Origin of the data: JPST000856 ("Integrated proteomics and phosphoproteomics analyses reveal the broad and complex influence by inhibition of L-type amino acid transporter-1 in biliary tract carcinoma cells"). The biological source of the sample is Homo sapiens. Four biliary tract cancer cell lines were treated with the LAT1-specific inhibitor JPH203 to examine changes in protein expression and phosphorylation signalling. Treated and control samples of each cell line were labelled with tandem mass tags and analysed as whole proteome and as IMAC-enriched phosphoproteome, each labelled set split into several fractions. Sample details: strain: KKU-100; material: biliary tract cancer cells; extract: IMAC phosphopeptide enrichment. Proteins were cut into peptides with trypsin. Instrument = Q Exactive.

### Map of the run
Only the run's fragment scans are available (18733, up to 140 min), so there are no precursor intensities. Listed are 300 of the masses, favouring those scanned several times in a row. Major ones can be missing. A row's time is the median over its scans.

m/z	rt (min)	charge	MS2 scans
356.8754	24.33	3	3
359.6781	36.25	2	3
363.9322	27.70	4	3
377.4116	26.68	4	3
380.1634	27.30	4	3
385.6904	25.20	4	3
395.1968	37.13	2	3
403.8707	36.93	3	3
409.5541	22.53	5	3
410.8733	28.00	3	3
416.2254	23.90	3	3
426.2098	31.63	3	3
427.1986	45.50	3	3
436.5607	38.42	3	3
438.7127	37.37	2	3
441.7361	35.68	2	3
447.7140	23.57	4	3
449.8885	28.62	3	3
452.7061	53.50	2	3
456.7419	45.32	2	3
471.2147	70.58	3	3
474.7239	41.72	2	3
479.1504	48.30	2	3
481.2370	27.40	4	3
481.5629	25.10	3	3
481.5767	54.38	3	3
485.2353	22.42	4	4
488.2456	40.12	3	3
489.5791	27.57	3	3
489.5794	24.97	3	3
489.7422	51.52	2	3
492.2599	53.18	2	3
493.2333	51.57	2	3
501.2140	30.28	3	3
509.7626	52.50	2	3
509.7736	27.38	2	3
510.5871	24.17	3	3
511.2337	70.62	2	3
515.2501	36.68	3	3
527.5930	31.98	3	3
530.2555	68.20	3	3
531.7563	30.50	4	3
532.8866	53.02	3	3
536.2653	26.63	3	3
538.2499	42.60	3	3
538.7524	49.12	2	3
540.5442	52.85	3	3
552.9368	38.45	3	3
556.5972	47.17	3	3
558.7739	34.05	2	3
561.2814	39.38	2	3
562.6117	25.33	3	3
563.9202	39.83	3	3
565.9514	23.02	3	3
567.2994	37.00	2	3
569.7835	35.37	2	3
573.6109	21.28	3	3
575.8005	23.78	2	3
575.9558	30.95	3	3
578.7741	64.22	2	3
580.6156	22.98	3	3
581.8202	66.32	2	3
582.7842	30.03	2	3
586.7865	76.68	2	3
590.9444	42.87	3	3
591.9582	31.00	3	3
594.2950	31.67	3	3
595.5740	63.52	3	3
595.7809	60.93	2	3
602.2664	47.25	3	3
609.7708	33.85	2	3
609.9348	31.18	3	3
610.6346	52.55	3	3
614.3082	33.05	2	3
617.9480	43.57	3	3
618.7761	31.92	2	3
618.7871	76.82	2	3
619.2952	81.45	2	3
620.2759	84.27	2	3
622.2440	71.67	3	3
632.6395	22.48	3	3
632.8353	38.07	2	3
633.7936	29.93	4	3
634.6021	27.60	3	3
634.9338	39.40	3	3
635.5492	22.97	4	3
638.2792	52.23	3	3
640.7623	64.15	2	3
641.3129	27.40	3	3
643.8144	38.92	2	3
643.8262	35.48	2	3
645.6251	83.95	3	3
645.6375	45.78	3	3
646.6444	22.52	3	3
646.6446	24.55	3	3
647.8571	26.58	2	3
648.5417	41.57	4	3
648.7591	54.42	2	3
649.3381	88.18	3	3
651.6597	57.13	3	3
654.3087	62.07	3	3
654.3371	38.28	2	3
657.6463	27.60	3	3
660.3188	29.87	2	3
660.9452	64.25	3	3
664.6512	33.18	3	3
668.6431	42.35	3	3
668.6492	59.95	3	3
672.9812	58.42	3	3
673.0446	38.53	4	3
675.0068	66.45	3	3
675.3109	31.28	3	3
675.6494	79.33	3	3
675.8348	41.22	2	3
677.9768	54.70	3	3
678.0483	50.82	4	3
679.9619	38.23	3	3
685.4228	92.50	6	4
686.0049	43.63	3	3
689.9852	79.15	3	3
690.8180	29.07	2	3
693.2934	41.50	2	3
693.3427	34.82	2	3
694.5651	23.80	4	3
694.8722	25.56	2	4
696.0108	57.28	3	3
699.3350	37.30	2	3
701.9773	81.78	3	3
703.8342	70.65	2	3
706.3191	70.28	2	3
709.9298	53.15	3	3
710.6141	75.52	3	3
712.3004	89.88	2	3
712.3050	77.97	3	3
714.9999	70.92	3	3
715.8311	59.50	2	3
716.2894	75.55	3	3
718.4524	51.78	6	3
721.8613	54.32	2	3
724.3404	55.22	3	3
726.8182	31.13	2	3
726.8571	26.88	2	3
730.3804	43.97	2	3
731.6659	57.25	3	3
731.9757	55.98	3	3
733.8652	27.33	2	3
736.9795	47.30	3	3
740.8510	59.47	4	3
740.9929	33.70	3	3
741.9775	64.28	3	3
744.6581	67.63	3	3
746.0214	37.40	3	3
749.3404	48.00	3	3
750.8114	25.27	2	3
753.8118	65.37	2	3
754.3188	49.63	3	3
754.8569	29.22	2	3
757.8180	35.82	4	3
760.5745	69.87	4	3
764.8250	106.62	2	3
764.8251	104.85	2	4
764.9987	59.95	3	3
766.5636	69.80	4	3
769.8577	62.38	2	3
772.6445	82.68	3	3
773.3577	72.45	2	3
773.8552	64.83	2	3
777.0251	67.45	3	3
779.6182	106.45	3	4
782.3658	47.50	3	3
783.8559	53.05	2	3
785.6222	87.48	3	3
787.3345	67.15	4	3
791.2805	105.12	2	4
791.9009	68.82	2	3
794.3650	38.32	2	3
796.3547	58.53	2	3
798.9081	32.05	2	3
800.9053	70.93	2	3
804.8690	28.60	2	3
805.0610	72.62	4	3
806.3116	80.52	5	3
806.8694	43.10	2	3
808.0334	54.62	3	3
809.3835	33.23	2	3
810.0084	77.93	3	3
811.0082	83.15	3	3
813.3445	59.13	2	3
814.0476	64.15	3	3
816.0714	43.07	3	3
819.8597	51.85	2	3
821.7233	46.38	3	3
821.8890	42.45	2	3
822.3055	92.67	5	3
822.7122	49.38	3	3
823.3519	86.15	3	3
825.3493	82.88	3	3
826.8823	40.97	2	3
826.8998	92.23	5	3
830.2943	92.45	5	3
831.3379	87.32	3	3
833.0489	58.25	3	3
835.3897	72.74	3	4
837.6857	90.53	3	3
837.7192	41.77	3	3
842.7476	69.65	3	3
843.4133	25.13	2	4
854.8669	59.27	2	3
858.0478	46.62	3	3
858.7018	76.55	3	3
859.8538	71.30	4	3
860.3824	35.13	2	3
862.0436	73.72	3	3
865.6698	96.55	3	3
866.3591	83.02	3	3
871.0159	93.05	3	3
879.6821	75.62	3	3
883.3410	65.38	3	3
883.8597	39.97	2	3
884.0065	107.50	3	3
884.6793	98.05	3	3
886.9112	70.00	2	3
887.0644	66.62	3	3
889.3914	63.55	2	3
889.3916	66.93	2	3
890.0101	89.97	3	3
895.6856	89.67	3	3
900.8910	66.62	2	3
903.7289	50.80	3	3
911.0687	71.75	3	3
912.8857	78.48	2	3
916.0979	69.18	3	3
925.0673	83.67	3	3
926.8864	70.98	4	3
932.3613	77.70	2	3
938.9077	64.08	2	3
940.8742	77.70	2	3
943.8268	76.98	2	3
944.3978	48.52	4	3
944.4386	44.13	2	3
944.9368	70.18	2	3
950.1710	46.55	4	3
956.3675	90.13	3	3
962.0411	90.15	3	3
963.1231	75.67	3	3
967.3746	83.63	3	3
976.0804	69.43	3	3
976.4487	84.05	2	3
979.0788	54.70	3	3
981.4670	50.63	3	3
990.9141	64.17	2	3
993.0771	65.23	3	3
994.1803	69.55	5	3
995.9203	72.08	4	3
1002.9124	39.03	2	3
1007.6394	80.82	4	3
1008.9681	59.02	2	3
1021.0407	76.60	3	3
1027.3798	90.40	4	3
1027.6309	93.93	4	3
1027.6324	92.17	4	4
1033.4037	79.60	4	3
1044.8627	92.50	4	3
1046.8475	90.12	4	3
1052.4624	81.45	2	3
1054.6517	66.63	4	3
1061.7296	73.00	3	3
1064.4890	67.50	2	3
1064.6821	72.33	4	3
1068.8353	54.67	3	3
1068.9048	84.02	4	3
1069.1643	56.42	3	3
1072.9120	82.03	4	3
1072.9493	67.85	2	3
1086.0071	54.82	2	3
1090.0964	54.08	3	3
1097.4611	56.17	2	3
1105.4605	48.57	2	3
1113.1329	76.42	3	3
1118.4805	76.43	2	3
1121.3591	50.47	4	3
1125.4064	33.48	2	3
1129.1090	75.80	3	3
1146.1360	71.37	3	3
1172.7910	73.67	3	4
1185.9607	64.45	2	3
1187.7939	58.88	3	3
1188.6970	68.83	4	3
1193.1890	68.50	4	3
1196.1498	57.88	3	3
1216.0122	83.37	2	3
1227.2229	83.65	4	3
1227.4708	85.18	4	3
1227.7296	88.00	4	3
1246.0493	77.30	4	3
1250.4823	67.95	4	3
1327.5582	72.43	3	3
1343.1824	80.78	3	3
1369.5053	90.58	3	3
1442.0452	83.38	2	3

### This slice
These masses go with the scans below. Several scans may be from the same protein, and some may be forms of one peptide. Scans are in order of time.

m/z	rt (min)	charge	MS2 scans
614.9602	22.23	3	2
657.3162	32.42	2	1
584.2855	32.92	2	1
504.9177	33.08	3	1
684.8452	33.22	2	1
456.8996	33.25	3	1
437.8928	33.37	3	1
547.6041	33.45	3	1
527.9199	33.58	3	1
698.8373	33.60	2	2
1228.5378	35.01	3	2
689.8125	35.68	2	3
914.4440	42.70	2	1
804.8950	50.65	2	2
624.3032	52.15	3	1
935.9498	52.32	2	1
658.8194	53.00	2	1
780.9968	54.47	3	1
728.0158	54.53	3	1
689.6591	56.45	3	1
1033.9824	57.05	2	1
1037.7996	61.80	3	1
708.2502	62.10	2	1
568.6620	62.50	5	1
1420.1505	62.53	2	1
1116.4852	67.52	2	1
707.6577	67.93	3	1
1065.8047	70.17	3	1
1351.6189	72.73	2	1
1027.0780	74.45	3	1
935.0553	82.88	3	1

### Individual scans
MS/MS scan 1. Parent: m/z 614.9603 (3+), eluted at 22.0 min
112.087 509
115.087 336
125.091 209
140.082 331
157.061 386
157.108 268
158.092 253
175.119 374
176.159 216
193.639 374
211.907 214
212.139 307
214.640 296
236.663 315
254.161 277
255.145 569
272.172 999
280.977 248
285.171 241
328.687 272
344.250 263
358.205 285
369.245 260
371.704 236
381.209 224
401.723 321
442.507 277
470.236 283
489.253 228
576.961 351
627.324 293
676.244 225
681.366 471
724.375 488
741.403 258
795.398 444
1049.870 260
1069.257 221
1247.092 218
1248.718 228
Candidate peptides:
1. [+229.1629]-RNS[+79.9663]SSSSSPSERPR, probability 60%
2. [+229.1629]-RNSSSSSS[+79.9663]PSERPR, probability 15%
3. [+229.1629]-RNSS[+79.9663]SSSSPSERPR, probability 15%
These differ only in where the modification sits.
Source protein: Echinoderm microtubule-associated protein-like 3 (EML3, Q32P44)
Explained peaks for the first candidate: {"y2": 272.172, "y2-NH3": 255.145, "imm. R-NH3": 112.087, "y6-NH3": 724.375, "y1": 175.119, "b1(2+)": 193.639, "y3(2+)": 214.640, "y5-NH3": 627.324, "int(PSER)": 470.236, "y2-H2O": 254.161, "b4-H3PO4(2+)": 328.687, "y1-H2O": 157.108, "y6": 741.403, "y1-NH3": 158.092, "b3-H3PO4(2+)": 285.171}

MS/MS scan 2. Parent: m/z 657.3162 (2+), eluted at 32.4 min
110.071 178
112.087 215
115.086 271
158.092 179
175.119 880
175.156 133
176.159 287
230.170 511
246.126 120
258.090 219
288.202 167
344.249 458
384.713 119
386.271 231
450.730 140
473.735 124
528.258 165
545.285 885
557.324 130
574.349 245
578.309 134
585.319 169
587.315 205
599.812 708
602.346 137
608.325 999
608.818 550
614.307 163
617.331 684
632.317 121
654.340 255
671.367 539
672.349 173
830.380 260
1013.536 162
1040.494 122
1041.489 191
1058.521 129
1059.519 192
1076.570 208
Candidate peptides:
1. [+229.1629]-RSES[+79.9663]PC[+57.0215]LR, probability 99%
Source protein: DNA-binding protein SATB2 (SATB2, Q9UPW6)
Explained peaks: {"prec-H3PO4(2+)": 608.325, "y4": 545.285, "y1": 175.119, "b4-H3PO4": 671.367, "whole tag": 230.170, "y7-H3PO4": 830.380, "a3": 574.349, "b1": 386.271, "int(PC[+57.0215])": 258.090, "imm. R-NH3": 112.087, "y1-NH3": 158.092, "b3-NH3": 585.319, "y2": 288.202, "y4-NH3": 528.258, "y5-H3PO4": 614.307, "b3": 602.346, "b5-H3PO4(2+)": 384.713}

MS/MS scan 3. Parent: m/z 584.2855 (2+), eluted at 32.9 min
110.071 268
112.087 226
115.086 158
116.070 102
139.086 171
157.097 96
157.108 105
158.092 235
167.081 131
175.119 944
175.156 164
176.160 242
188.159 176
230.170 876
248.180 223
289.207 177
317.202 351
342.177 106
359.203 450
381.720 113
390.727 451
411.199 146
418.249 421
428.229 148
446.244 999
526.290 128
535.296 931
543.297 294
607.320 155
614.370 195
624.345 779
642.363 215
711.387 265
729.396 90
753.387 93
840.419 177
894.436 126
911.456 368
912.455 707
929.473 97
Candidate peptides:
1. [+229.1629]-SEPVS[+79.9663]PSR, probability 95%
Source protein: Myocyte-specific enhancer factor 2D (MEF2D, Q14814)
Explained peaks: {"b2": 446.244, "y1": 175.119, "prec-H3PO4(2+)": 535.296, "whole tag": 230.170, "y3": 359.203, "a2": 418.249, "b1": 317.202, "b3": 543.297, "b5-H3PO4": 711.387, "y1-NH3": 158.092, "imm. R-NH3": 112.087, "b4": 642.363, "a4": 614.370, "a1": 289.207, "b2-H2O": 428.229, "y3-NH3": 342.177, "y1-H2O": 157.108, "y7-H3PO4": 753.387}

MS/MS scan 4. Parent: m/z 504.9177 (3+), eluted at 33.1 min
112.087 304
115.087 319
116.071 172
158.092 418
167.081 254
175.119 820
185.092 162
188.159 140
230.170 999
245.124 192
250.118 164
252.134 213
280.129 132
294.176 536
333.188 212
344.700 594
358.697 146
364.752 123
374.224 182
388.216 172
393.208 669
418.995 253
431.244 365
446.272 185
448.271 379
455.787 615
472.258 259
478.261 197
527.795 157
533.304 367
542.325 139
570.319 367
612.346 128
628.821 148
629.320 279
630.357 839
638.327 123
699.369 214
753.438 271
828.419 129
Candidate peptides:
1. [+229.1629]-GSGRES[+79.9663]PSLASR, probability 99%
Source protein: Ataxin-2-like protein (ATXN2L, Q8WWM7)
Explained peaks: {"whole tag": 230.170, "y6": 630.357, "y1": 175.119, "b6-H3PO4(2+)": 393.208, "b4(2+)": 294.176, "y1-NH3": 158.092, "y5": 533.304, "b4-NH3": 570.319, "b3": 431.244, "imm. R-NH3": 112.087, "prec-H3PO4(3+)": 472.258, "int(PS-H2O)": 167.081, "b5-NH3": 699.369, "y3": 333.188, "y2-NH3": 245.124, "y4": 446.272, "b2": 374.224, "int(PS)": 185.092, "b5(2+)": 358.697, "y8-H3PO4": 828.419, "y6-H2O": 612.346}

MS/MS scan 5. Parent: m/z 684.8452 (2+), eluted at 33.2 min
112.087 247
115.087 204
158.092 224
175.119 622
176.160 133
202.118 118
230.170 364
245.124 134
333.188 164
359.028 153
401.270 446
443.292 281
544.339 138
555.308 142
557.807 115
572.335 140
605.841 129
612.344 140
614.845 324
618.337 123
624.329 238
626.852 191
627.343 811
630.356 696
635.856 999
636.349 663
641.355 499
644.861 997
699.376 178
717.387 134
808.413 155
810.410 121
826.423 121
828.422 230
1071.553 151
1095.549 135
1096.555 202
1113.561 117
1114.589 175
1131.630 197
Against scan 4, the neutral mass is about 144.06 Da lighter. The peaks in common include that scan's y1, y3 and y6.
Candidate peptides:
1. [+229.1629]-GRES[+79.9663]PSLASR, probability 98%
Source protein: Ataxin-2-like protein (ATXN2L, Q8WWM7)
Explained peaks: {"prec-H3PO4(2+)": 635.856, "y6": 630.356, "y1": 175.119, "b4-H3PO4": 641.355, "whole tag": 230.170, "b2": 443.292, "imm. R-NH3": 112.087, "y8-H3PO4": 828.422, "y1-NH3": 158.092, "y7-H3PO4": 699.376, "y3": 333.188, "b3-NH3": 555.308, "y6-H2O": 612.344, "b3": 572.335, "a3": 544.339, "y2-NH3": 245.124}

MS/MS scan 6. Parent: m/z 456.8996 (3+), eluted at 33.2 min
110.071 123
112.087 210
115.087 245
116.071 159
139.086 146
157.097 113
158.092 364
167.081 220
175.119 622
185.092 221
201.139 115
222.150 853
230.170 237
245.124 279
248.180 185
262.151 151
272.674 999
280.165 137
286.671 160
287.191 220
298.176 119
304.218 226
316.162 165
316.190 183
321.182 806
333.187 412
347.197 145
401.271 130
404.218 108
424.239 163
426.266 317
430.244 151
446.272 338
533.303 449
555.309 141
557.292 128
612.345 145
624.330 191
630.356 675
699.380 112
The same neutral mass as scan 5, at another charge and at about the same time. Shared peaks include scan 5's y1, y3 and y6.
Candidate peptides:
1. [+229.1629]-GRES[+79.9663]PSLASR, probability 99%
Source protein: Ataxin-2-like protein (ATXN2L, Q8WWM7)
Explained peaks: {"b2(2+)": 222.150, "b4-H3PO4(2+)": 321.182, "y6": 630.356, "y1": 175.119, "y5": 533.303, "y3": 333.187, "y1-NH3": 158.092, "y4": 446.272, "b2-NH3": 426.266, "y2-NH3": 245.124, "whole tag": 230.170, "int(PS)": 185.092, "int(PS-H2O)": 167.081, "b1": 287.191, "imm. R-NH3": 112.087, "y3-NH3": 316.162, "prec-H3PO4(3+)": 424.239, "b3(2+)": 286.671, "y2": 262.151, "y6-H2O": 612.345, "b3-NH3": 555.309, "int(PSL-H2O)": 280.165, "int(PSL)": 298.176, "int(PS-CO)": 157.097, "y7-H3PO4": 699.380}

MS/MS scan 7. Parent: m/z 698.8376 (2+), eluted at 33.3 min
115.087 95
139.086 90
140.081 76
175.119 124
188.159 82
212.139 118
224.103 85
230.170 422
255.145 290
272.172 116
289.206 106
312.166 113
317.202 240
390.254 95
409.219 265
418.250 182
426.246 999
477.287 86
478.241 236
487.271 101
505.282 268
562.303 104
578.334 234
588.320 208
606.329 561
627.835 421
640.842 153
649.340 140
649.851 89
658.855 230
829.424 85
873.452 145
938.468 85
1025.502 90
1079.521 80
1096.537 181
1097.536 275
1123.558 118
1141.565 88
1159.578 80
Candidate peptides:
1. [+229.1629]-STSTPTS[+79.9663]PGPR, probability 90%
2. [+229.1629]-STSTPT[+79.9663]SPGPR, probability 10%
These differ only in where the modification sits.
Source protein: Ataxin-2-like protein (ATXN2L, Q8WWM7)
Explained peaks for the first candidate: {"y4": 426.246, "b4": 606.329, "whole tag": 230.170, "y2-NH3": 255.145, "b3": 505.282, "y4-NH3": 409.219, "b1": 317.202, "a4": 578.334, "b4-H2O": 588.320, "b2": 418.250, "b7-H3PO4": 873.452, "y1": 175.119, "y2": 272.172, "y3-NH3": 312.166, "a1": 289.206, "b3-H2O": 487.271, "a2": 390.254, "prec-H3PO4(2+)": 649.851, "a3": 477.287}

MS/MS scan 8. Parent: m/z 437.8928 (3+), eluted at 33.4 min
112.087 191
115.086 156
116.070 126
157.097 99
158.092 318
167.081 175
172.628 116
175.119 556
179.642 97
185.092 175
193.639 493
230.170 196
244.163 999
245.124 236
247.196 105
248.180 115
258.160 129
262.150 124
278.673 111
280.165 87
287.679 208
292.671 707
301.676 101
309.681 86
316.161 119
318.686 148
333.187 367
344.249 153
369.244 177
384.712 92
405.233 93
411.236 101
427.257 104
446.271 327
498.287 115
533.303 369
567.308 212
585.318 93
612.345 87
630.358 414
Relative to scan 5, this peptide measures about 57.02 Da lighter. Recurring here: that scan's y1, y3 and y6.
Candidate peptides:
1. [+229.1629]-RES[+79.9663]PSLASR, probability 95%
Source protein: Ataxin-2-like protein (ATXN2L, Q8WWM7)
Explained peaks: {"b3-H3PO4(2+)": 292.671, "y1": 175.119, "b1(2+)": 193.639, "y6": 630.358, "y5": 533.303, "y3": 333.187, "y4": 446.271, "y1-NH3": 158.092, "y2-NH3": 245.124, "whole tag": 230.170, "imm. R-NH3": 112.087, "int(PS-H2O)": 167.081, "int(PS)": 185.092, "b2(2+)": 258.160, "y2": 262.150, "y3-NH3": 316.161, "b2-NH3": 498.287, "int(PS-CO)": 157.097, "prec-H3PO4(3+)": 405.233, "b5-H3PO4(2+)": 384.712, "y6-H2O": 612.345}

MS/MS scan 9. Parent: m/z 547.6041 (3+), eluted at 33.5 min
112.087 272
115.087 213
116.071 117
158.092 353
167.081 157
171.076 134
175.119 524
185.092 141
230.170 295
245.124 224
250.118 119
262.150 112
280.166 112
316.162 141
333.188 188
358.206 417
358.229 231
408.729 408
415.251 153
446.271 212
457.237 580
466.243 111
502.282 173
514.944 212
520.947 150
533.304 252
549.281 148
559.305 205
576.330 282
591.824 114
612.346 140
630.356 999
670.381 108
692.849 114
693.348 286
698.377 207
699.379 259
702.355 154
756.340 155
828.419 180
Relative to scan 4, the neutral mass is about 128.06 Da heavier. The peaks in common include scan 4's y1, y3, y4, y5 and y6. Moved by the same mass, divided by the ion's charge: scan 4's b2 to 502.282 (b3 here), b3 to 559.305 (b4 here), b4(2+) to 358.206 (b5(2+) here).
Candidate peptides:
1. [+229.1629]-QGSGRES[+79.9663]PSLASR, probability 99%
Source protein: Ataxin-2-like protein (ATXN2L, Q8WWM7)
Explained peaks: {"y6": 630.356, "b7-H3PO4(2+)": 457.237, "y1": 175.119, "b5(2+)": 358.206, "y1-NH3": 158.092, "whole tag": 230.170, "imm. R-NH3": 112.087, "y7-H3PO4": 699.379, "y5": 533.304, "b1": 358.229, "y2-NH3": 245.124, "prec-H3PO4(3+)": 514.944, "y4": 446.271, "b5-NH3": 698.377, "b4": 559.305, "y3": 333.188, "y8-H3PO4": 828.419, "b3": 502.282, "int(PS-H2O)": 167.081, "b2": 415.251, "b9-H3PO4(2+)": 549.281, "int(PS)": 185.092, "y3-NH3": 316.162, "y6-H2O": 612.346, "y2": 262.150}

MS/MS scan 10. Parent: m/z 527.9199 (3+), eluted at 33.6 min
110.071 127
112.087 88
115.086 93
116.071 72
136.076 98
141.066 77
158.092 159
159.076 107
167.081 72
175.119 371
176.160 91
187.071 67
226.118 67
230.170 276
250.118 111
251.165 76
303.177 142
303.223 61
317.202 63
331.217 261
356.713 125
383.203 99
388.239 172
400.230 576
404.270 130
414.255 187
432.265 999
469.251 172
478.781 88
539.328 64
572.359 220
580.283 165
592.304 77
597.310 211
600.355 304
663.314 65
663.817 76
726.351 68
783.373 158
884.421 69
Candidate peptides:
1. [+229.1629]-TTPATGEQS[+79.9663]PGAR, probability 99%
Source protein: NEDD4-like E3 ubiquitin-protein ligase WWP2 (WWP2, O00308)
Explained peaks: {"b2": 432.265, "y4": 400.230, "y1": 175.119, "b4": 600.355, "whole tag": 230.170, "b1": 331.217, "a4": 572.359, "y6-H3PO4": 597.310, "b2-H2O": 414.255, "y5-H3PO4": 469.251, "y1-NH3": 158.092, "y8-H3PO4": 783.373, "y3": 303.177, "a2": 404.270, "int(TG)": 159.076, "y4-NH3": 383.203, "imm. R-NH3": 112.087, "int(TG-H2O)": 141.066, "y9-H3PO4": 884.421, "y7-H3PO4": 726.351, "int(PGA)": 226.118, "int(GE)": 187.071, "a1": 303.223}

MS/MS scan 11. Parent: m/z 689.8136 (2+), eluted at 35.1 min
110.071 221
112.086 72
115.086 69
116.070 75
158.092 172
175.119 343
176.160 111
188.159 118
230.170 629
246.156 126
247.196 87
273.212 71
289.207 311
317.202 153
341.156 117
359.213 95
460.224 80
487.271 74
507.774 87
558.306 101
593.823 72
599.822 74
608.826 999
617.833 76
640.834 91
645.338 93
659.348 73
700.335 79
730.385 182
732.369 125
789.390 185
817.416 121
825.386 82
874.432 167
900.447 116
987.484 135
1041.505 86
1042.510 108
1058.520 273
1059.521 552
Candidate peptides:
1. [+229.1629]-SM[+15.9949]SASS[+79.9663]GLSAR, probability 50%
2. [+229.1629]-SM[+15.9949]SAS[+79.9663]SGLSAR, probability 45%
3. [+229.1629]-SM[+15.9949]SASSGLS[+79.9663]AR, probability 5%
These differ only in where the modification sits.
Source protein: Serine/threonine-protein kinase MRCK alpha (CDC42BPA, Q5VT25)
Explained peaks for the first candidate: {"whole tag": 230.170, "y1": 175.119, "a1": 289.207, "y8-H3PO4": 730.385, "y1-NH3": 158.092, "b1": 317.202, "y2": 246.156, "y9-H3PO4": 817.416, "b4-CH4SO": 558.306, "b5-CH4SO": 645.338, "prec-H3PO4(2+)": 640.834, "b3-CH4SO": 487.271, "y7-H3PO4": 659.348, "imm. R-NH3": 112.086}

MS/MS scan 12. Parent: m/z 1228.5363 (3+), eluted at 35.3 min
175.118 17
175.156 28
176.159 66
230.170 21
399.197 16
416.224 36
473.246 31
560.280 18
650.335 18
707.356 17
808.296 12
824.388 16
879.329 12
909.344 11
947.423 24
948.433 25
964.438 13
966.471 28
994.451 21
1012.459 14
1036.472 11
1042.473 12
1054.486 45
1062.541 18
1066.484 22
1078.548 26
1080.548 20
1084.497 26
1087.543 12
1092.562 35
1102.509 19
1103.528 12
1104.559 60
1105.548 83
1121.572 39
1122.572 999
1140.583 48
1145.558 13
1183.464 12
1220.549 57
Candidate peptides: unidentified

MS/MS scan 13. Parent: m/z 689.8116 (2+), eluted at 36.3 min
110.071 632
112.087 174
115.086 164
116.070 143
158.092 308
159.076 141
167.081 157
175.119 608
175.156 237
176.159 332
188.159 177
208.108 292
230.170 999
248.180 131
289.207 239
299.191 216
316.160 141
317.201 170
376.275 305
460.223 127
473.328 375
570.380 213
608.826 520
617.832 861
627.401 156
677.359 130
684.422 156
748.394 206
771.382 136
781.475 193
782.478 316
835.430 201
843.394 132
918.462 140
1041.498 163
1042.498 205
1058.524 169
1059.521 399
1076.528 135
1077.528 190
Candidate peptides:
1. [+229.1629]-S[+79.9663]M[+15.9949]SASSGLSAR, probability 75%
2. [+229.1629]-SM[+15.9949]S[+79.9663]ASSGLSAR, probability 15%
These differ only in where the modification sits.
Source protein: Serine/threonine-protein kinase MRCK alpha (CDC42BPA, Q5VT25)
Explained peaks for the first candidate: {"whole tag": 230.170, "y1": 175.119, "y1-NH3": 158.092, "y8": 748.394, "y9": 835.430, "imm. R-NH3": 112.087, "y3-NH3": 316.160, "y10-CH4SO": 918.462, "y7": 677.359}

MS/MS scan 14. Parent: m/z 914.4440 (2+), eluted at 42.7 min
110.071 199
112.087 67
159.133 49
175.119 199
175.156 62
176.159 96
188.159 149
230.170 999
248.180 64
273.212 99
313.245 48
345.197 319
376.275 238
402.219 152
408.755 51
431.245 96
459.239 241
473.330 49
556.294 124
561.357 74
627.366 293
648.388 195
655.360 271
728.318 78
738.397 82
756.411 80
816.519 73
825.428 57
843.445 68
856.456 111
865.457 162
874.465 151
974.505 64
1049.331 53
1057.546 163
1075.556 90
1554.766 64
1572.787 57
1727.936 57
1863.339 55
Candidate peptides:
1. [+229.1629]-DGGPVTS[+79.9663]QESGQK[+229.1629], probability 90%
2. [+229.1629]-DGGPVTSQES[+79.9663]GQK[+229.1629], probability 10%
These differ only in where the modification sits.
Source protein: Fanconi anemia group D2 protein (FANCD2, Q9BXW9)
Explained peaks for the first candidate: {"whole tag": 230.170, "b1": 345.197, "a5": 627.366, "b5": 655.360, "b3": 459.239, "y1": 376.275, "y4": 648.388, "prec-H3PO4(2+)": 865.457, "b2": 402.219, "b4": 556.294, "a3": 431.245, "y8-H3PO4": 1075.556, "b6-H2O": 738.397, "b6": 756.411, "y3": 561.357, "y7-H3PO4": 974.505, "b7-H3PO4": 825.428}

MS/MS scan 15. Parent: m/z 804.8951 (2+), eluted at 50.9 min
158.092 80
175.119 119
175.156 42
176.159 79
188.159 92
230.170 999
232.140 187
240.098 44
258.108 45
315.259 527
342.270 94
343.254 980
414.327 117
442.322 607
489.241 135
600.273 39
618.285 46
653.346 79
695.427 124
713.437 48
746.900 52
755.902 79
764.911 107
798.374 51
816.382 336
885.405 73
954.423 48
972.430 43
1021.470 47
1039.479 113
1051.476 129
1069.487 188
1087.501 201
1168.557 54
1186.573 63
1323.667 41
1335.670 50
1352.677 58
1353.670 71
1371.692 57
Candidate peptides:
1. [+229.1629]-IVPSS[+79.9663]PTEQEGR, probability 90%
2. [+229.1629]-IVPSSPT[+79.9663]EQEGR, probability 5%
These differ only in where the modification sits.
Source protein: TP53-binding protein 1 (TP53BP1, Q12888)
Explained peaks for the first candidate: {"whole tag": 230.170, "b1": 343.254, "b2": 442.322, "a1": 315.259, "y7": 816.382, "y10-H3PO4": 1069.487, "y2": 232.140, "y4": 489.241, "b5-H3PO4": 695.427, "y1": 175.119, "a2": 414.327, "y1-NH3": 158.092, "prec-H3PO4(2+)": 755.902, "y8-H3PO4": 885.405, "y11-H3PO4": 1168.557, "y7-H2O": 798.374, "y5": 618.285, "int(EQ)": 258.108, "int(EQ-H2O)": 240.098, "y9-H3PO4": 972.430, "y5-H2O": 600.273}

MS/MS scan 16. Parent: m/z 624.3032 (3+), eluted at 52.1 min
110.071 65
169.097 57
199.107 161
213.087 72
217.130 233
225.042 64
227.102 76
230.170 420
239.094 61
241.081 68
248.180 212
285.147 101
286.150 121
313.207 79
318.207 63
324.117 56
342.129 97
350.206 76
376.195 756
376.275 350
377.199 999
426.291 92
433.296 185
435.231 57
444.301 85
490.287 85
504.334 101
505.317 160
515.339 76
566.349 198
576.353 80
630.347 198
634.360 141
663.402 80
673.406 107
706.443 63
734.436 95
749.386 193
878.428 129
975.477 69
Candidate peptides:
1. [+229.1629]-M[+15.9949]LAS[+79.9663]PAPEDEEK[+229.1629], probability 99%
Source protein: TBC1 domain family member 16 (TBC1D16, Q8TBP0)
Explained peaks: {"whole tag": 230.170, "y1": 376.275, "b4-H3PO4": 630.347, "y4": 749.386, "y2": 505.317, "y3": 634.360, "y5": 878.428, "int(PED)": 342.129, "b2-CH4SO": 426.291, "b2": 490.287, "y6": 975.477, "int(PED-H2O)": 324.117}

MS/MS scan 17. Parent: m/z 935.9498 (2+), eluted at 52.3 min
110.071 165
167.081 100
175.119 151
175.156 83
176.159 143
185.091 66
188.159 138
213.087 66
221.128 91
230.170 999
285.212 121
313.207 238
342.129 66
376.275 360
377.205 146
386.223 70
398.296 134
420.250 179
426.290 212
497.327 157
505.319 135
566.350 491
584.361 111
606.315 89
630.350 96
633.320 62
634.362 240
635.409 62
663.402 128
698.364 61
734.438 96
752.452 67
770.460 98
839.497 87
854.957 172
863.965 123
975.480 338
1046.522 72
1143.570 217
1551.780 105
The same neutral mass as scan 16, at another charge and at about the same time. The peaks in common include that scan's y1, y2, y3 and y6.
Candidate peptides:
1. [+229.1629]-M[+15.9949]LAS[+79.9663]PAPEDEEK[+229.1629], probability 99%
Source protein: TBC1 domain family member 16 (TBC1D16, Q8TBP0)
Explained peaks: {"whole tag": 230.170, "y1": 376.275, "y6": 975.480, "y3": 634.362, "y8": 1143.570, "b2-CH4SO": 426.290, "b3-CH4SO": 497.327, "b1": 377.205, "y2": 505.319, "b4-H3PO4": 630.350, "y7": 1046.522, "int(PED)": 342.129}

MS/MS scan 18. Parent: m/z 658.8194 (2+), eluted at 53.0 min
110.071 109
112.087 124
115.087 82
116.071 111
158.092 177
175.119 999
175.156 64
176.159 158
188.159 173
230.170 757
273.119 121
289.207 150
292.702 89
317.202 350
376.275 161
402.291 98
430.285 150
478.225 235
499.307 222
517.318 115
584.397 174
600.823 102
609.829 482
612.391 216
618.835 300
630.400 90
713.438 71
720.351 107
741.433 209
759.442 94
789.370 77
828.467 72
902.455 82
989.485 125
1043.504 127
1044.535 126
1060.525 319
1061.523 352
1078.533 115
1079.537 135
Candidate peptides:
1. [+229.1629]-SLS[+79.9663]LESTDR, probability 75%
2. [+229.1629]-SLSLES[+79.9663]TDR, probability 20%
These differ only in where the modification sits.
Source protein: Serine/threonine-protein kinase MRCK alpha (CDC42BPA, Q5VT25)
Explained peaks for the first candidate: {"y1": 175.119, "whole tag": 230.170, "prec-H3PO4(2+)": 609.829, "b1": 317.202, "y4": 478.225, "b3-H3PO4": 499.307, "b4-H3PO4": 612.391, "b5-H3PO4": 741.433, "y1-NH3": 158.092, "a1": 289.207, "b2": 430.285, "b8-H3PO4": 1044.535, "imm. R-NH3": 112.087, "y2-NH3": 273.119, "y6": 720.351, "a2": 402.291, "y8-H3PO4": 902.455, "y7-H3PO4": 789.370, "b6-H3PO4": 828.467}

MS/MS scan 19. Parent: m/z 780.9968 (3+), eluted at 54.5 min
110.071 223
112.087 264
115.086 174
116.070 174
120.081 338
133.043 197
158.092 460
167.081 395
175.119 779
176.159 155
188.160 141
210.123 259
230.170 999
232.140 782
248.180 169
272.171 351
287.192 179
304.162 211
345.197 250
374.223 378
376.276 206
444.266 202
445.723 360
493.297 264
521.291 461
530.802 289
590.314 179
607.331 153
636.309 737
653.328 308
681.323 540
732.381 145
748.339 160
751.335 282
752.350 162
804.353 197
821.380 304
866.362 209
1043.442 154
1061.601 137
Candidate peptides:
1. [+229.1629]-GSFC[+57.0215]AS[+79.9663]PESSRDDFQEGR, probability 70%
2. [+229.1629]-GSFC[+57.0215]ASPES[+79.9663]SRDDFQEGR, probability 15%
3. [+229.1629]-GSFC[+57.0215]ASPESS[+79.9663]RDDFQEGR, probability 10%
These differ only in where the modification sits.
Source protein: Interleukin-4 receptor subunit alpha (IL4R, P24394)
Explained peaks for the first candidate: {"whole tag": 230.170, "y2": 232.140, "y1": 175.119, "y5": 636.309, "b4": 681.323, "b3": 521.291, "y1-NH3": 158.092, "b2": 374.223, "imm. F": 120.081, "a4": 653.328, "b6-H3PO4": 821.380, "y6": 751.335, "imm. R-NH3": 112.087, "a3": 493.297, "y7": 866.362, "imm. C(cam)": 133.043, "b13-H3PO4(2+)": 804.353, "b1": 287.192, "prec-H3PO4(3+)": 748.339}

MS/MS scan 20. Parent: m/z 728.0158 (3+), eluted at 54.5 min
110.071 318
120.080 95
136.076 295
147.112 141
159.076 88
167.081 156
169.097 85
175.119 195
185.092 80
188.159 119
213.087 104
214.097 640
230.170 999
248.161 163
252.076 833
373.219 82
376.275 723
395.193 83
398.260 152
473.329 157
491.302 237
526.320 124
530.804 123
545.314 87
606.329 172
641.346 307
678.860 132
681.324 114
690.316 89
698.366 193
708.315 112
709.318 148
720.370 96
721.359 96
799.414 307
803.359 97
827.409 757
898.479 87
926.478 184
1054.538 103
Candidate peptides:
1. [+229.1629]-PAQDGEVQLS[+79.9663]QNDDK[+229.1629], probability 99%
Source protein: TP53-binding protein 1 (TP53BP1, Q12888)
Explained peaks: {"whole tag": 230.170, "b6": 827.409, "y1": 376.275, "b4": 641.346, "a6": 799.414, "y2": 491.302, "b5": 698.366, "b7": 926.478, "y3": 606.329, "b2": 398.260, "b3": 526.320, "b8": 1054.538, "y4": 720.370, "a7": 898.479}

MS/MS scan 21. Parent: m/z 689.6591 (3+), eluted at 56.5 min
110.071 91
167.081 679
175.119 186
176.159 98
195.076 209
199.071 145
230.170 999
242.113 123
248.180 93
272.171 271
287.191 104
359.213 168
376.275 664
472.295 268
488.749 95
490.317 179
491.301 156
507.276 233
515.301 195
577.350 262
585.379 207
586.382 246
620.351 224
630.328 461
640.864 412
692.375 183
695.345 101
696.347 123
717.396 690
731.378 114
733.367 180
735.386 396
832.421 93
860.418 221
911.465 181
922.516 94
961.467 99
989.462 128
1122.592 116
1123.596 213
Candidate peptides:
1. [+229.1629]-GLDDTEEPS[+79.9663]PPEDK[+229.1629], probability 99%
Source protein: Serine/threonine-protein kinase D3 (PRKD3, O94806)
Explained peaks: {"whole tag": 230.170, "y4": 717.396, "y1": 376.275, "b4": 630.328, "b6": 860.418, "b3": 515.301, "y2": 491.301, "b7": 989.462, "b5": 731.378, "b1": 287.191, "a7": 961.467, "a6": 832.421}

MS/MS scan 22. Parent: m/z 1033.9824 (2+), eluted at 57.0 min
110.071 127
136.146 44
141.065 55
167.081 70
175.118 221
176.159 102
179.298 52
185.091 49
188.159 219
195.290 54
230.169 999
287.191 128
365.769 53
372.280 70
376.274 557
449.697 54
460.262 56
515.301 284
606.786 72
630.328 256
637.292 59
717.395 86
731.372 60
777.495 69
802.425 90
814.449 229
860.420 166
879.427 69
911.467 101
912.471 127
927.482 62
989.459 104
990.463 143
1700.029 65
Same neutral mass as scan 21, in a different charge state. The peaks in common include that scan's b1, b3, b4, b5, b6, b7, y1 and y4.
Candidate peptides:
1. [+229.1629]-GLDDTEEPS[+79.9663]PPEDK[+229.1629], probability 99%
Source protein: Serine/threonine-protein kinase D3 (PRKD3, O94806)
Explained peaks: {"whole tag": 230.169, "y1": 376.274, "b3": 515.301, "b4": 630.328, "y5": 814.449, "b6": 860.420, "b1": 287.191, "b7": 989.459, "y4": 717.395, "a2": 372.280, "b5": 731.372}

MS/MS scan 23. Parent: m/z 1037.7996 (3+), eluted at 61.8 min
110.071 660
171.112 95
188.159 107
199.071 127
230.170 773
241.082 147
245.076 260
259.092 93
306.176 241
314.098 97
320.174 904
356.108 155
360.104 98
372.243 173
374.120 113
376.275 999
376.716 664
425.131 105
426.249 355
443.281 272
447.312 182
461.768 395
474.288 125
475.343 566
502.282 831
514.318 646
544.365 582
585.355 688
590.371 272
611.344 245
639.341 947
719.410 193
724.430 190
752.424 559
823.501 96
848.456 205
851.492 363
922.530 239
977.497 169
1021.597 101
Candidate peptides:
1. [+229.1629]-SGQHLVAVEEDAES[+79.9663]EDEEEEDVK[+229.1629], probability 99%
Source protein: Nucleophosmin (NPM1, P06748)
Explained peaks: {"y1": 376.275, "b4": 639.341, "b4(2+)": 320.174, "b3": 502.282, "whole tag": 230.170, "b5(2+)": 376.716, "imm. H": 110.071, "y2": 475.343, "b5": 752.424, "b7(2+)": 461.768, "b6": 851.492, "b6(2+)": 426.249, "y3": 590.371, "int(ED)": 245.076, "a4": 611.344, "b7": 922.530, "y5": 848.456, "y4": 719.410, "a5": 724.430, "y6": 977.497, "int(EED-H2O)": 356.108, "int(EE-H2O)": 241.082, "a3": 474.288, "int(EED)": 374.120, "b8": 1021.597, "a6": 823.501, "int(VA)": 171.112, "int(EE)": 259.092}

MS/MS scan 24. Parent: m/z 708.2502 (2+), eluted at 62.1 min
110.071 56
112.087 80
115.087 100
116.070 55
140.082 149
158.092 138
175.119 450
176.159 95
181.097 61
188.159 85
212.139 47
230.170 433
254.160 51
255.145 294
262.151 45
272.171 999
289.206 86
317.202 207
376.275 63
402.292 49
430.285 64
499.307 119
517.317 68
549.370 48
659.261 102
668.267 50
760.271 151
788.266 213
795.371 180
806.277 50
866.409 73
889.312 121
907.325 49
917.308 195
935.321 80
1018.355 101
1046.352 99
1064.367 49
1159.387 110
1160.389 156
Candidate peptides: no reliable match

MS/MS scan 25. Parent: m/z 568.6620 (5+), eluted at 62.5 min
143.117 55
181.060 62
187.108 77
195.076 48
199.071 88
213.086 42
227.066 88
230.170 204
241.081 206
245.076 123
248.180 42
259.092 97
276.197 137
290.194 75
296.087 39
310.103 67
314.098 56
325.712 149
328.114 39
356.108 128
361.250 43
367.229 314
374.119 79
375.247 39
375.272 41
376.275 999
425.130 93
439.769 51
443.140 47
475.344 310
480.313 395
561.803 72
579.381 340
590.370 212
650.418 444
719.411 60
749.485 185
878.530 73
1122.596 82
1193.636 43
Against scan 23, the neutral mass is about 272.10 Da lighter. Recurring here: that scan's y1, y2, y3 and y4. Moved by the same mass, divided by the ion's charge: that scan's b4 to 367.229 (b1 here), b5 to 480.313 (b2 here), b6 to 579.381 (b3 here), b6(2+) to 290.194 (b3(2+) here), b7 to 650.418 (b4 here).
Candidate peptides:
1. [+229.1629]-HLVAVEEDAES[+79.9663]EDEEEEDVK[+229.1629], probability 99%
Source protein: Nucleophosmin (NPM1, P06748)
Explained peaks: {"y1": 376.275, "b4": 650.418, "b2": 480.313, "b3": 579.381, "b1": 367.229, "y2": 475.344, "y3": 590.370, "int(EE-H2O)": 241.081, "whole tag": 230.170, "b5": 749.485, "b4(2+)": 325.712, "int(EED-H2O)": 356.108, "int(ED)": 245.076, "int(EE)": 259.092, "int(ED-H2O)": 227.066, "b8": 1122.596, "int(EED)": 374.119, "b3(2+)": 290.194, "b6": 878.530, "b8(2+)": 561.803, "y4": 719.411, "b6(2+)": 439.769, "b9": 1193.636, "b5(2+)": 375.247}

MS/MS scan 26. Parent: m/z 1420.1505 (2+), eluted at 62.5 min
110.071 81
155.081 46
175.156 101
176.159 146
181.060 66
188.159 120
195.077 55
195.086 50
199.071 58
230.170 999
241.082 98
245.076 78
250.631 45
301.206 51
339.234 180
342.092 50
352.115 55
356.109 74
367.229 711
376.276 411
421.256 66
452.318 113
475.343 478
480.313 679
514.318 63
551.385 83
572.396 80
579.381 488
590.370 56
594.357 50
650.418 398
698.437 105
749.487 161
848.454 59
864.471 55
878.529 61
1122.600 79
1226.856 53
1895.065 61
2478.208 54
The same neutral mass as scan 25, at another charge and at about the same time. Recurring here: scan 25's b3, b4, b5, b6, b8, y1, y2 and y3.
Candidate peptides:
1. [+229.1629]-HLVAVEEDAES[+79.9663]EDEEEEDVK[+229.1629], probability 99%
Source protein: Nucleophosmin (NPM1, P06748)
Explained peaks: {"whole tag": 230.170, "b1": 367.229, "b2": 480.313, "b3": 579.381, "y2": 475.343, "y1": 376.276, "b4": 650.418, "a1": 339.234, "b5": 749.487, "a2": 452.318, "a3": 551.385, "imm. H": 110.071, "b8": 1122.600, "int(ED)": 245.076, "b6": 878.529, "y5": 848.454, "y3": 590.370}

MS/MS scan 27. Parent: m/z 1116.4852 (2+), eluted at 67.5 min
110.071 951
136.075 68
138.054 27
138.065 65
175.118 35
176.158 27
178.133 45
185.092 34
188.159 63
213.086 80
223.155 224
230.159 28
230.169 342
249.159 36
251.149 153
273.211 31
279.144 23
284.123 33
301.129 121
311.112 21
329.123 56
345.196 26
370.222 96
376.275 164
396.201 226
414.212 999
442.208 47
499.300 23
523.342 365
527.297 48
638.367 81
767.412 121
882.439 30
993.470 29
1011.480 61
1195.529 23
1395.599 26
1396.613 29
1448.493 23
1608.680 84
Candidate peptides: none found

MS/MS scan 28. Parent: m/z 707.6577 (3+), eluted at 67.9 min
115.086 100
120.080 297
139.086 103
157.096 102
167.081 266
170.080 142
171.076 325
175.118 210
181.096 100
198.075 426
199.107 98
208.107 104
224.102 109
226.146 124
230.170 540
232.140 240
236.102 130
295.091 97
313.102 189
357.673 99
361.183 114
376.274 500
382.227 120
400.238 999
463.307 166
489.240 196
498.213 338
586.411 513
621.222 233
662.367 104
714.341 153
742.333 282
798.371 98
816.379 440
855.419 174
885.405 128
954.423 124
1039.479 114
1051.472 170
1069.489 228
Against scan 15, the neutral mass is about 512.18 Da heavier. Shared peaks include scan 15's y1, y2, y4 and y7. Moved by the same mass: scan 15's b1 to 855.419 (b5 here).
Candidate peptides:
1. [+229.1629]-ST[+79.9663]PFIVPSS[+79.9663]PTEQEGR, probability 75%
2. [+229.1629]-S[+79.9663]TPFIVPSS[+79.9663]PTEQEGR, probability 15%
These differ only in where the modification sits.
Source protein: TP53-binding protein 1 (TP53BP1, Q12888)
Explained peaks for the first candidate: {"b2-H3PO4": 400.238, "whole tag": 230.170, "y7": 816.379, "b2": 498.213, "imm. F": 120.080, "b4": 742.333, "y2": 232.140, "y10-H3PO4": 1069.489, "y1": 175.118, "y4": 489.240, "b5": 855.419, "a4": 714.341, "y8-H3PO4": 885.405, "y3": 361.183, "y3(2+)": 181.096, "y7-H2O": 798.371, "int(PT)": 199.107}

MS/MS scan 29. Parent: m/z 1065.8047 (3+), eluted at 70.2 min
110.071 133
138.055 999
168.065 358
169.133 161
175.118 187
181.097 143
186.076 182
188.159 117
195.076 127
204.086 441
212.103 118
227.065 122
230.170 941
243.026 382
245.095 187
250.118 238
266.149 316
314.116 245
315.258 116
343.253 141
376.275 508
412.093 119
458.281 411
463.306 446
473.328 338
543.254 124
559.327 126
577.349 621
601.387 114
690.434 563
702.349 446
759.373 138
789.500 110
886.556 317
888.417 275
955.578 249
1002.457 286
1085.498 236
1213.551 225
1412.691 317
Candidate peptides:
1. [+229.1629]-IDEDGENT[+79.9663]QIEDTEPM[+15.9949]S[+79.9663]PVLNSK[+229.1629], probability 90%
2. [+229.1629]-IDEDGENTQIEDT[+79.9663]EPM[+15.9949]S[+79.9663]PVLNSK[+229.1629], probability 5%
These differ only in where the modification sits.
Source protein: TP53-binding protein 1 (TP53BP1, Q12888)
Explained peaks for the first candidate: {"whole tag": 230.170, "y3": 577.349, "y4": 690.434, "y1": 376.275, "b4": 702.349, "y2": 463.306, "b2": 458.281, "y6": 886.556, "b7": 1002.457, "b6": 888.417, "y7-H3PO4": 955.578, "b8-H3PO4": 1085.498, "b9-H3PO4": 1213.551, "int(PM[+15.9949])": 245.095, "b1": 343.253, "b5": 759.373, "a3": 559.327, "int(PM[+15.9949]S[+79.9663])": 412.093, "a1": 315.258, "y5": 789.500}

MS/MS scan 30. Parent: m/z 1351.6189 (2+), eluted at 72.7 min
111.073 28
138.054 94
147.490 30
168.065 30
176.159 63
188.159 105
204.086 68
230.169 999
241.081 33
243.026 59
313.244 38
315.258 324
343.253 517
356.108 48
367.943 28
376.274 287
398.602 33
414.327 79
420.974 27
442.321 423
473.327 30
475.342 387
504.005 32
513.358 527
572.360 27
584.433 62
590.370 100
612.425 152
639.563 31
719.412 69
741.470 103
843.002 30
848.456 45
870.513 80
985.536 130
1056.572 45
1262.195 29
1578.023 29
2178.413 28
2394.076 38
Relative to scan 25, this peptide measures about 137.05 Da lighter. Shared peaks include scan 25's y1, y2, y3 and y4. Moved by the same mass: scan 25's b2 to 343.253 (b1 here), b3 to 442.321 (b2 here), b4 to 513.358 (b3 here), b5 to 612.425 (b4 here), b6 to 741.470 (b5 here).
Candidate peptides:
1. [+229.1629]-LVAVEEDAES[+79.9663]EDEEEEDVK[+229.1629], probability 99%
Source protein: Nucleophosmin (NPM1, P06748)
Explained peaks: {"whole tag": 230.169, "b3": 513.358, "b1": 343.253, "b2": 442.321, "y2": 475.342, "a1": 315.258, "y1": 376.274, "b4": 612.425, "b7": 985.536, "b5": 741.470, "y3": 590.370, "b6": 870.513, "a2": 414.327, "y4": 719.412, "a4": 584.433, "b8": 1056.572, "y5": 848.456, "y3-H2O": 572.360}

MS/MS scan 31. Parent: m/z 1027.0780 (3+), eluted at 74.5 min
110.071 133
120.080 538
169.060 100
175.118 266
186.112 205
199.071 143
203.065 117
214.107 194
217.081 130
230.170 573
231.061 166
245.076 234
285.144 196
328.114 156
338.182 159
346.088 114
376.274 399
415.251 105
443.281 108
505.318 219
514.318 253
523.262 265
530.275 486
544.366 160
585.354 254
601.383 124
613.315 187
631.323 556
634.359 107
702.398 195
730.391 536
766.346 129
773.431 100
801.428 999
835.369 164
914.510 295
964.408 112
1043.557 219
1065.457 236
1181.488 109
Candidate peptides:
1. [+229.1629]-GQDTVAIEGFT[+79.9663]DEEDTES[+79.9663]GGEGQYR, probability 95%
Source protein: Glutamine and serine-rich protein 1 (QSER1, Q2KHR3)
Explained peaks: {"b6": 801.428, "whole tag": 230.170, "b4": 631.323, "imm. F": 120.080, "b5": 730.391, "b3": 530.275, "b7": 914.510, "y1": 175.118, "y4": 523.262, "y10-H3PO4": 1065.457, "int(DE)": 245.076, "b8": 1043.557, "a5": 702.398, "b4-H2O": 613.315, "y8-H3PO4": 835.369, "y2": 338.182, "int(DT-H2O)": 199.071, "int(DT)": 217.081, "y7": 766.346, "y9-H3PO4": 964.408, "b2": 415.251, "a6": 773.431}

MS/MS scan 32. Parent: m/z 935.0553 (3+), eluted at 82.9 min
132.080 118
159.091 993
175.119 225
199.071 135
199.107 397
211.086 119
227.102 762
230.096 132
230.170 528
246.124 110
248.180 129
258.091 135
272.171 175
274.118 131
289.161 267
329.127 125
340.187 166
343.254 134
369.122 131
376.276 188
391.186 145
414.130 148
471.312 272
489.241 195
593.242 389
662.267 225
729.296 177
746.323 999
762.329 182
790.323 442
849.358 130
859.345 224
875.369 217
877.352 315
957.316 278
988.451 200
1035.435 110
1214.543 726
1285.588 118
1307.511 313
Candidate peptides:
1. [+229.1629]-C[+57.0215]S[+79.9663]DSQ[+0.9840]SWEDIAPEIEPC[+57.0215]AENR, probability 90%
Source protein: TP53-binding protein 1 (TP53BP1, Q12888)
Explained peaks: {"y6": 746.323, "imm. W": 159.091, "int(PE)": 227.102, "y10": 1214.543, "whole tag": 230.170, "b5-H3PO4": 790.323, "int(PE-CO)": 199.107, "b6-H3PO4": 877.352, "b9-H3PO4": 1307.511, "b6-H2O": 957.316, "y2": 289.161, "y1": 175.119, "y7": 875.369, "y8": 988.451, "y4": 489.241, "y6-NH3": 729.296, "int(PEI)": 340.187, "int(PC[+57.0215])": 258.091, "int(PC[+57.0215]-CO)": 230.096, "int(SW)": 274.118, "int(PC[+57.0215]A)": 329.127, "y11": 1285.588, "int(SW-CO)": 246.124}

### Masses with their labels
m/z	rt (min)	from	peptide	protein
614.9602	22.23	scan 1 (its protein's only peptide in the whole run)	[+229.1629]-RNS[+79.9663]SSSSSPSERPR (site uncertain)	EML3 (rests on one peptide)
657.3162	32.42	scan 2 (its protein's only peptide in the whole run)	[+229.1629]-RSES[+79.9663]PC[+57.0215]LR	SATB2 (rests on one peptide)
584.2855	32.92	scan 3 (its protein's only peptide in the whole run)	[+229.1629]-SEPVS[+79.9663]PSR	MEF2D (rests on one peptide)
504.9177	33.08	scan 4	[+229.1629]-GSGRES[+79.9663]PSLASR	ATXN2L
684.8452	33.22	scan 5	[+229.1629]-GRES[+79.9663]PSLASR	ATXN2L
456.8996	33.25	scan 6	[+229.1629]-GRES[+79.9663]PSLASR	ATXN2L
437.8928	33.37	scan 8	[+229.1629]-RES[+79.9663]PSLASR	ATXN2L
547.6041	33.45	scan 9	[+229.1629]-QGSGRES[+79.9663]PSLASR	ATXN2L
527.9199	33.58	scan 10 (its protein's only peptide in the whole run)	[+229.1629]-TTPATGEQS[+79.9663]PGAR	WWP2 (rests on one peptide)
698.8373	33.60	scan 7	[+229.1629]-STSTPTS[+79.9663]PGPR (site uncertain)	ATXN2L
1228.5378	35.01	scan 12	no label	-
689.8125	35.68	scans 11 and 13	[+229.1629]-S[+79.9663]M[+15.9949]SASSGLSAR (site uncertain)	CDC42BPA
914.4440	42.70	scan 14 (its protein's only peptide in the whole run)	[+229.1629]-DGGPVTS[+79.9663]QESGQK[+229.1629] (site uncertain)	FANCD2 (rests on one peptide)
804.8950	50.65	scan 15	[+229.1629]-IVPSS[+79.9663]PTEQEGR (site uncertain)	TP53BP1
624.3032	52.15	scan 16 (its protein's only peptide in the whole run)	[+229.1629]-M[+15.9949]LAS[+79.9663]PAPEDEEK[+229.1629]	TBC1D16 (rests on one peptide)
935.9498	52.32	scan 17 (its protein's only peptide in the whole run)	[+229.1629]-M[+15.9949]LAS[+79.9663]PAPEDEEK[+229.1629]	TBC1D16 (rests on one peptide)
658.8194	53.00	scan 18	[+229.1629]-SLS[+79.9663]LESTDR (site uncertain)	CDC42BPA
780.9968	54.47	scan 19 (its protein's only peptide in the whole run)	[+229.1629]-GSFC[+57.0215]AS[+79.9663]PESSRDDFQEGR (site uncertain)	IL4R (rests on one peptide)
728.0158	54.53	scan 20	[+229.1629]-PAQDGEVQLS[+79.9663]QNDDK[+229.1629]	TP53BP1
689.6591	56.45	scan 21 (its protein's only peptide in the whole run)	[+229.1629]-GLDDTEEPS[+79.9663]PPEDK[+229.1629]	PRKD3 (rests on one peptide)
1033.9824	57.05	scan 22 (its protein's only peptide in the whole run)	[+229.1629]-GLDDTEEPS[+79.9663]PPEDK[+229.1629]	PRKD3 (rests on one peptide)
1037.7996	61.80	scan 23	[+229.1629]-SGQHLVAVEEDAES[+79.9663]EDEEEEDVK[+229.1629]	NPM1
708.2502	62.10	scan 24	no label	-
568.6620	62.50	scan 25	[+229.1629]-HLVAVEEDAES[+79.9663]EDEEEEDVK[+229.1629]	NPM1
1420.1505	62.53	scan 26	[+229.1629]-HLVAVEEDAES[+79.9663]EDEEEEDVK[+229.1629]	NPM1
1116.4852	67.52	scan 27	no label	-
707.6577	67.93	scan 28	[+229.1629]-ST[+79.9663]PFIVPSS[+79.9663]PTEQEGR (site uncertain)	TP53BP1
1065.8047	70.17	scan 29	[+229.1629]-IDEDGENT[+79.9663]QIEDTEPM[+15.9949]S[+79.9663]PVLNSK[+229.1629] (site uncertain)	TP53BP1
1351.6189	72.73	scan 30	[+229.1629]-LVAVEEDAES[+79.9663]EDEEEEDVK[+229.1629]	NPM1
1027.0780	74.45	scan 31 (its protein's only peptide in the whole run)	[+229.1629]-GQDTVAIEGFT[+79.9663]DEEDTES[+79.9663]GGEGQYR	QSER1 (rests on one peptide)
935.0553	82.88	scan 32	[+229.1629]-C[+57.0215]S[+79.9663]DSQ[+0.9840]SWEDIAPEIEPC[+57.0215]AENR	TP53BP1

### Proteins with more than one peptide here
- Scans 4, 5, 6, 7, 8 and 9: 5 peptides of Ataxin-2-like protein (ATXN2L, Q8WWM7). These scans cover residues 333-345 and 678-688 of its 1075 residues.
- Scans 11, 13 and 18: 2 peptides of Serine/threonine-protein kinase MRCK alpha (CDC42BPA, Q5VT25). These scans cover residues 1627-1637 and 1719-1727 of its 1732 residues.
- Scans 15, 20, 28, 29 and 32: 5 peptides of TP53-binding protein 1 (TP53BP1, Q12888). These scans cover residues 372-387, 536-558, 571-585 and 781-801 of its 1972 residues.
- Scans 23, 25, 26 and 30: 3 peptides of Nucleophosmin (NPM1, P06748). These scans cover residues 112-134 of its 294 residues.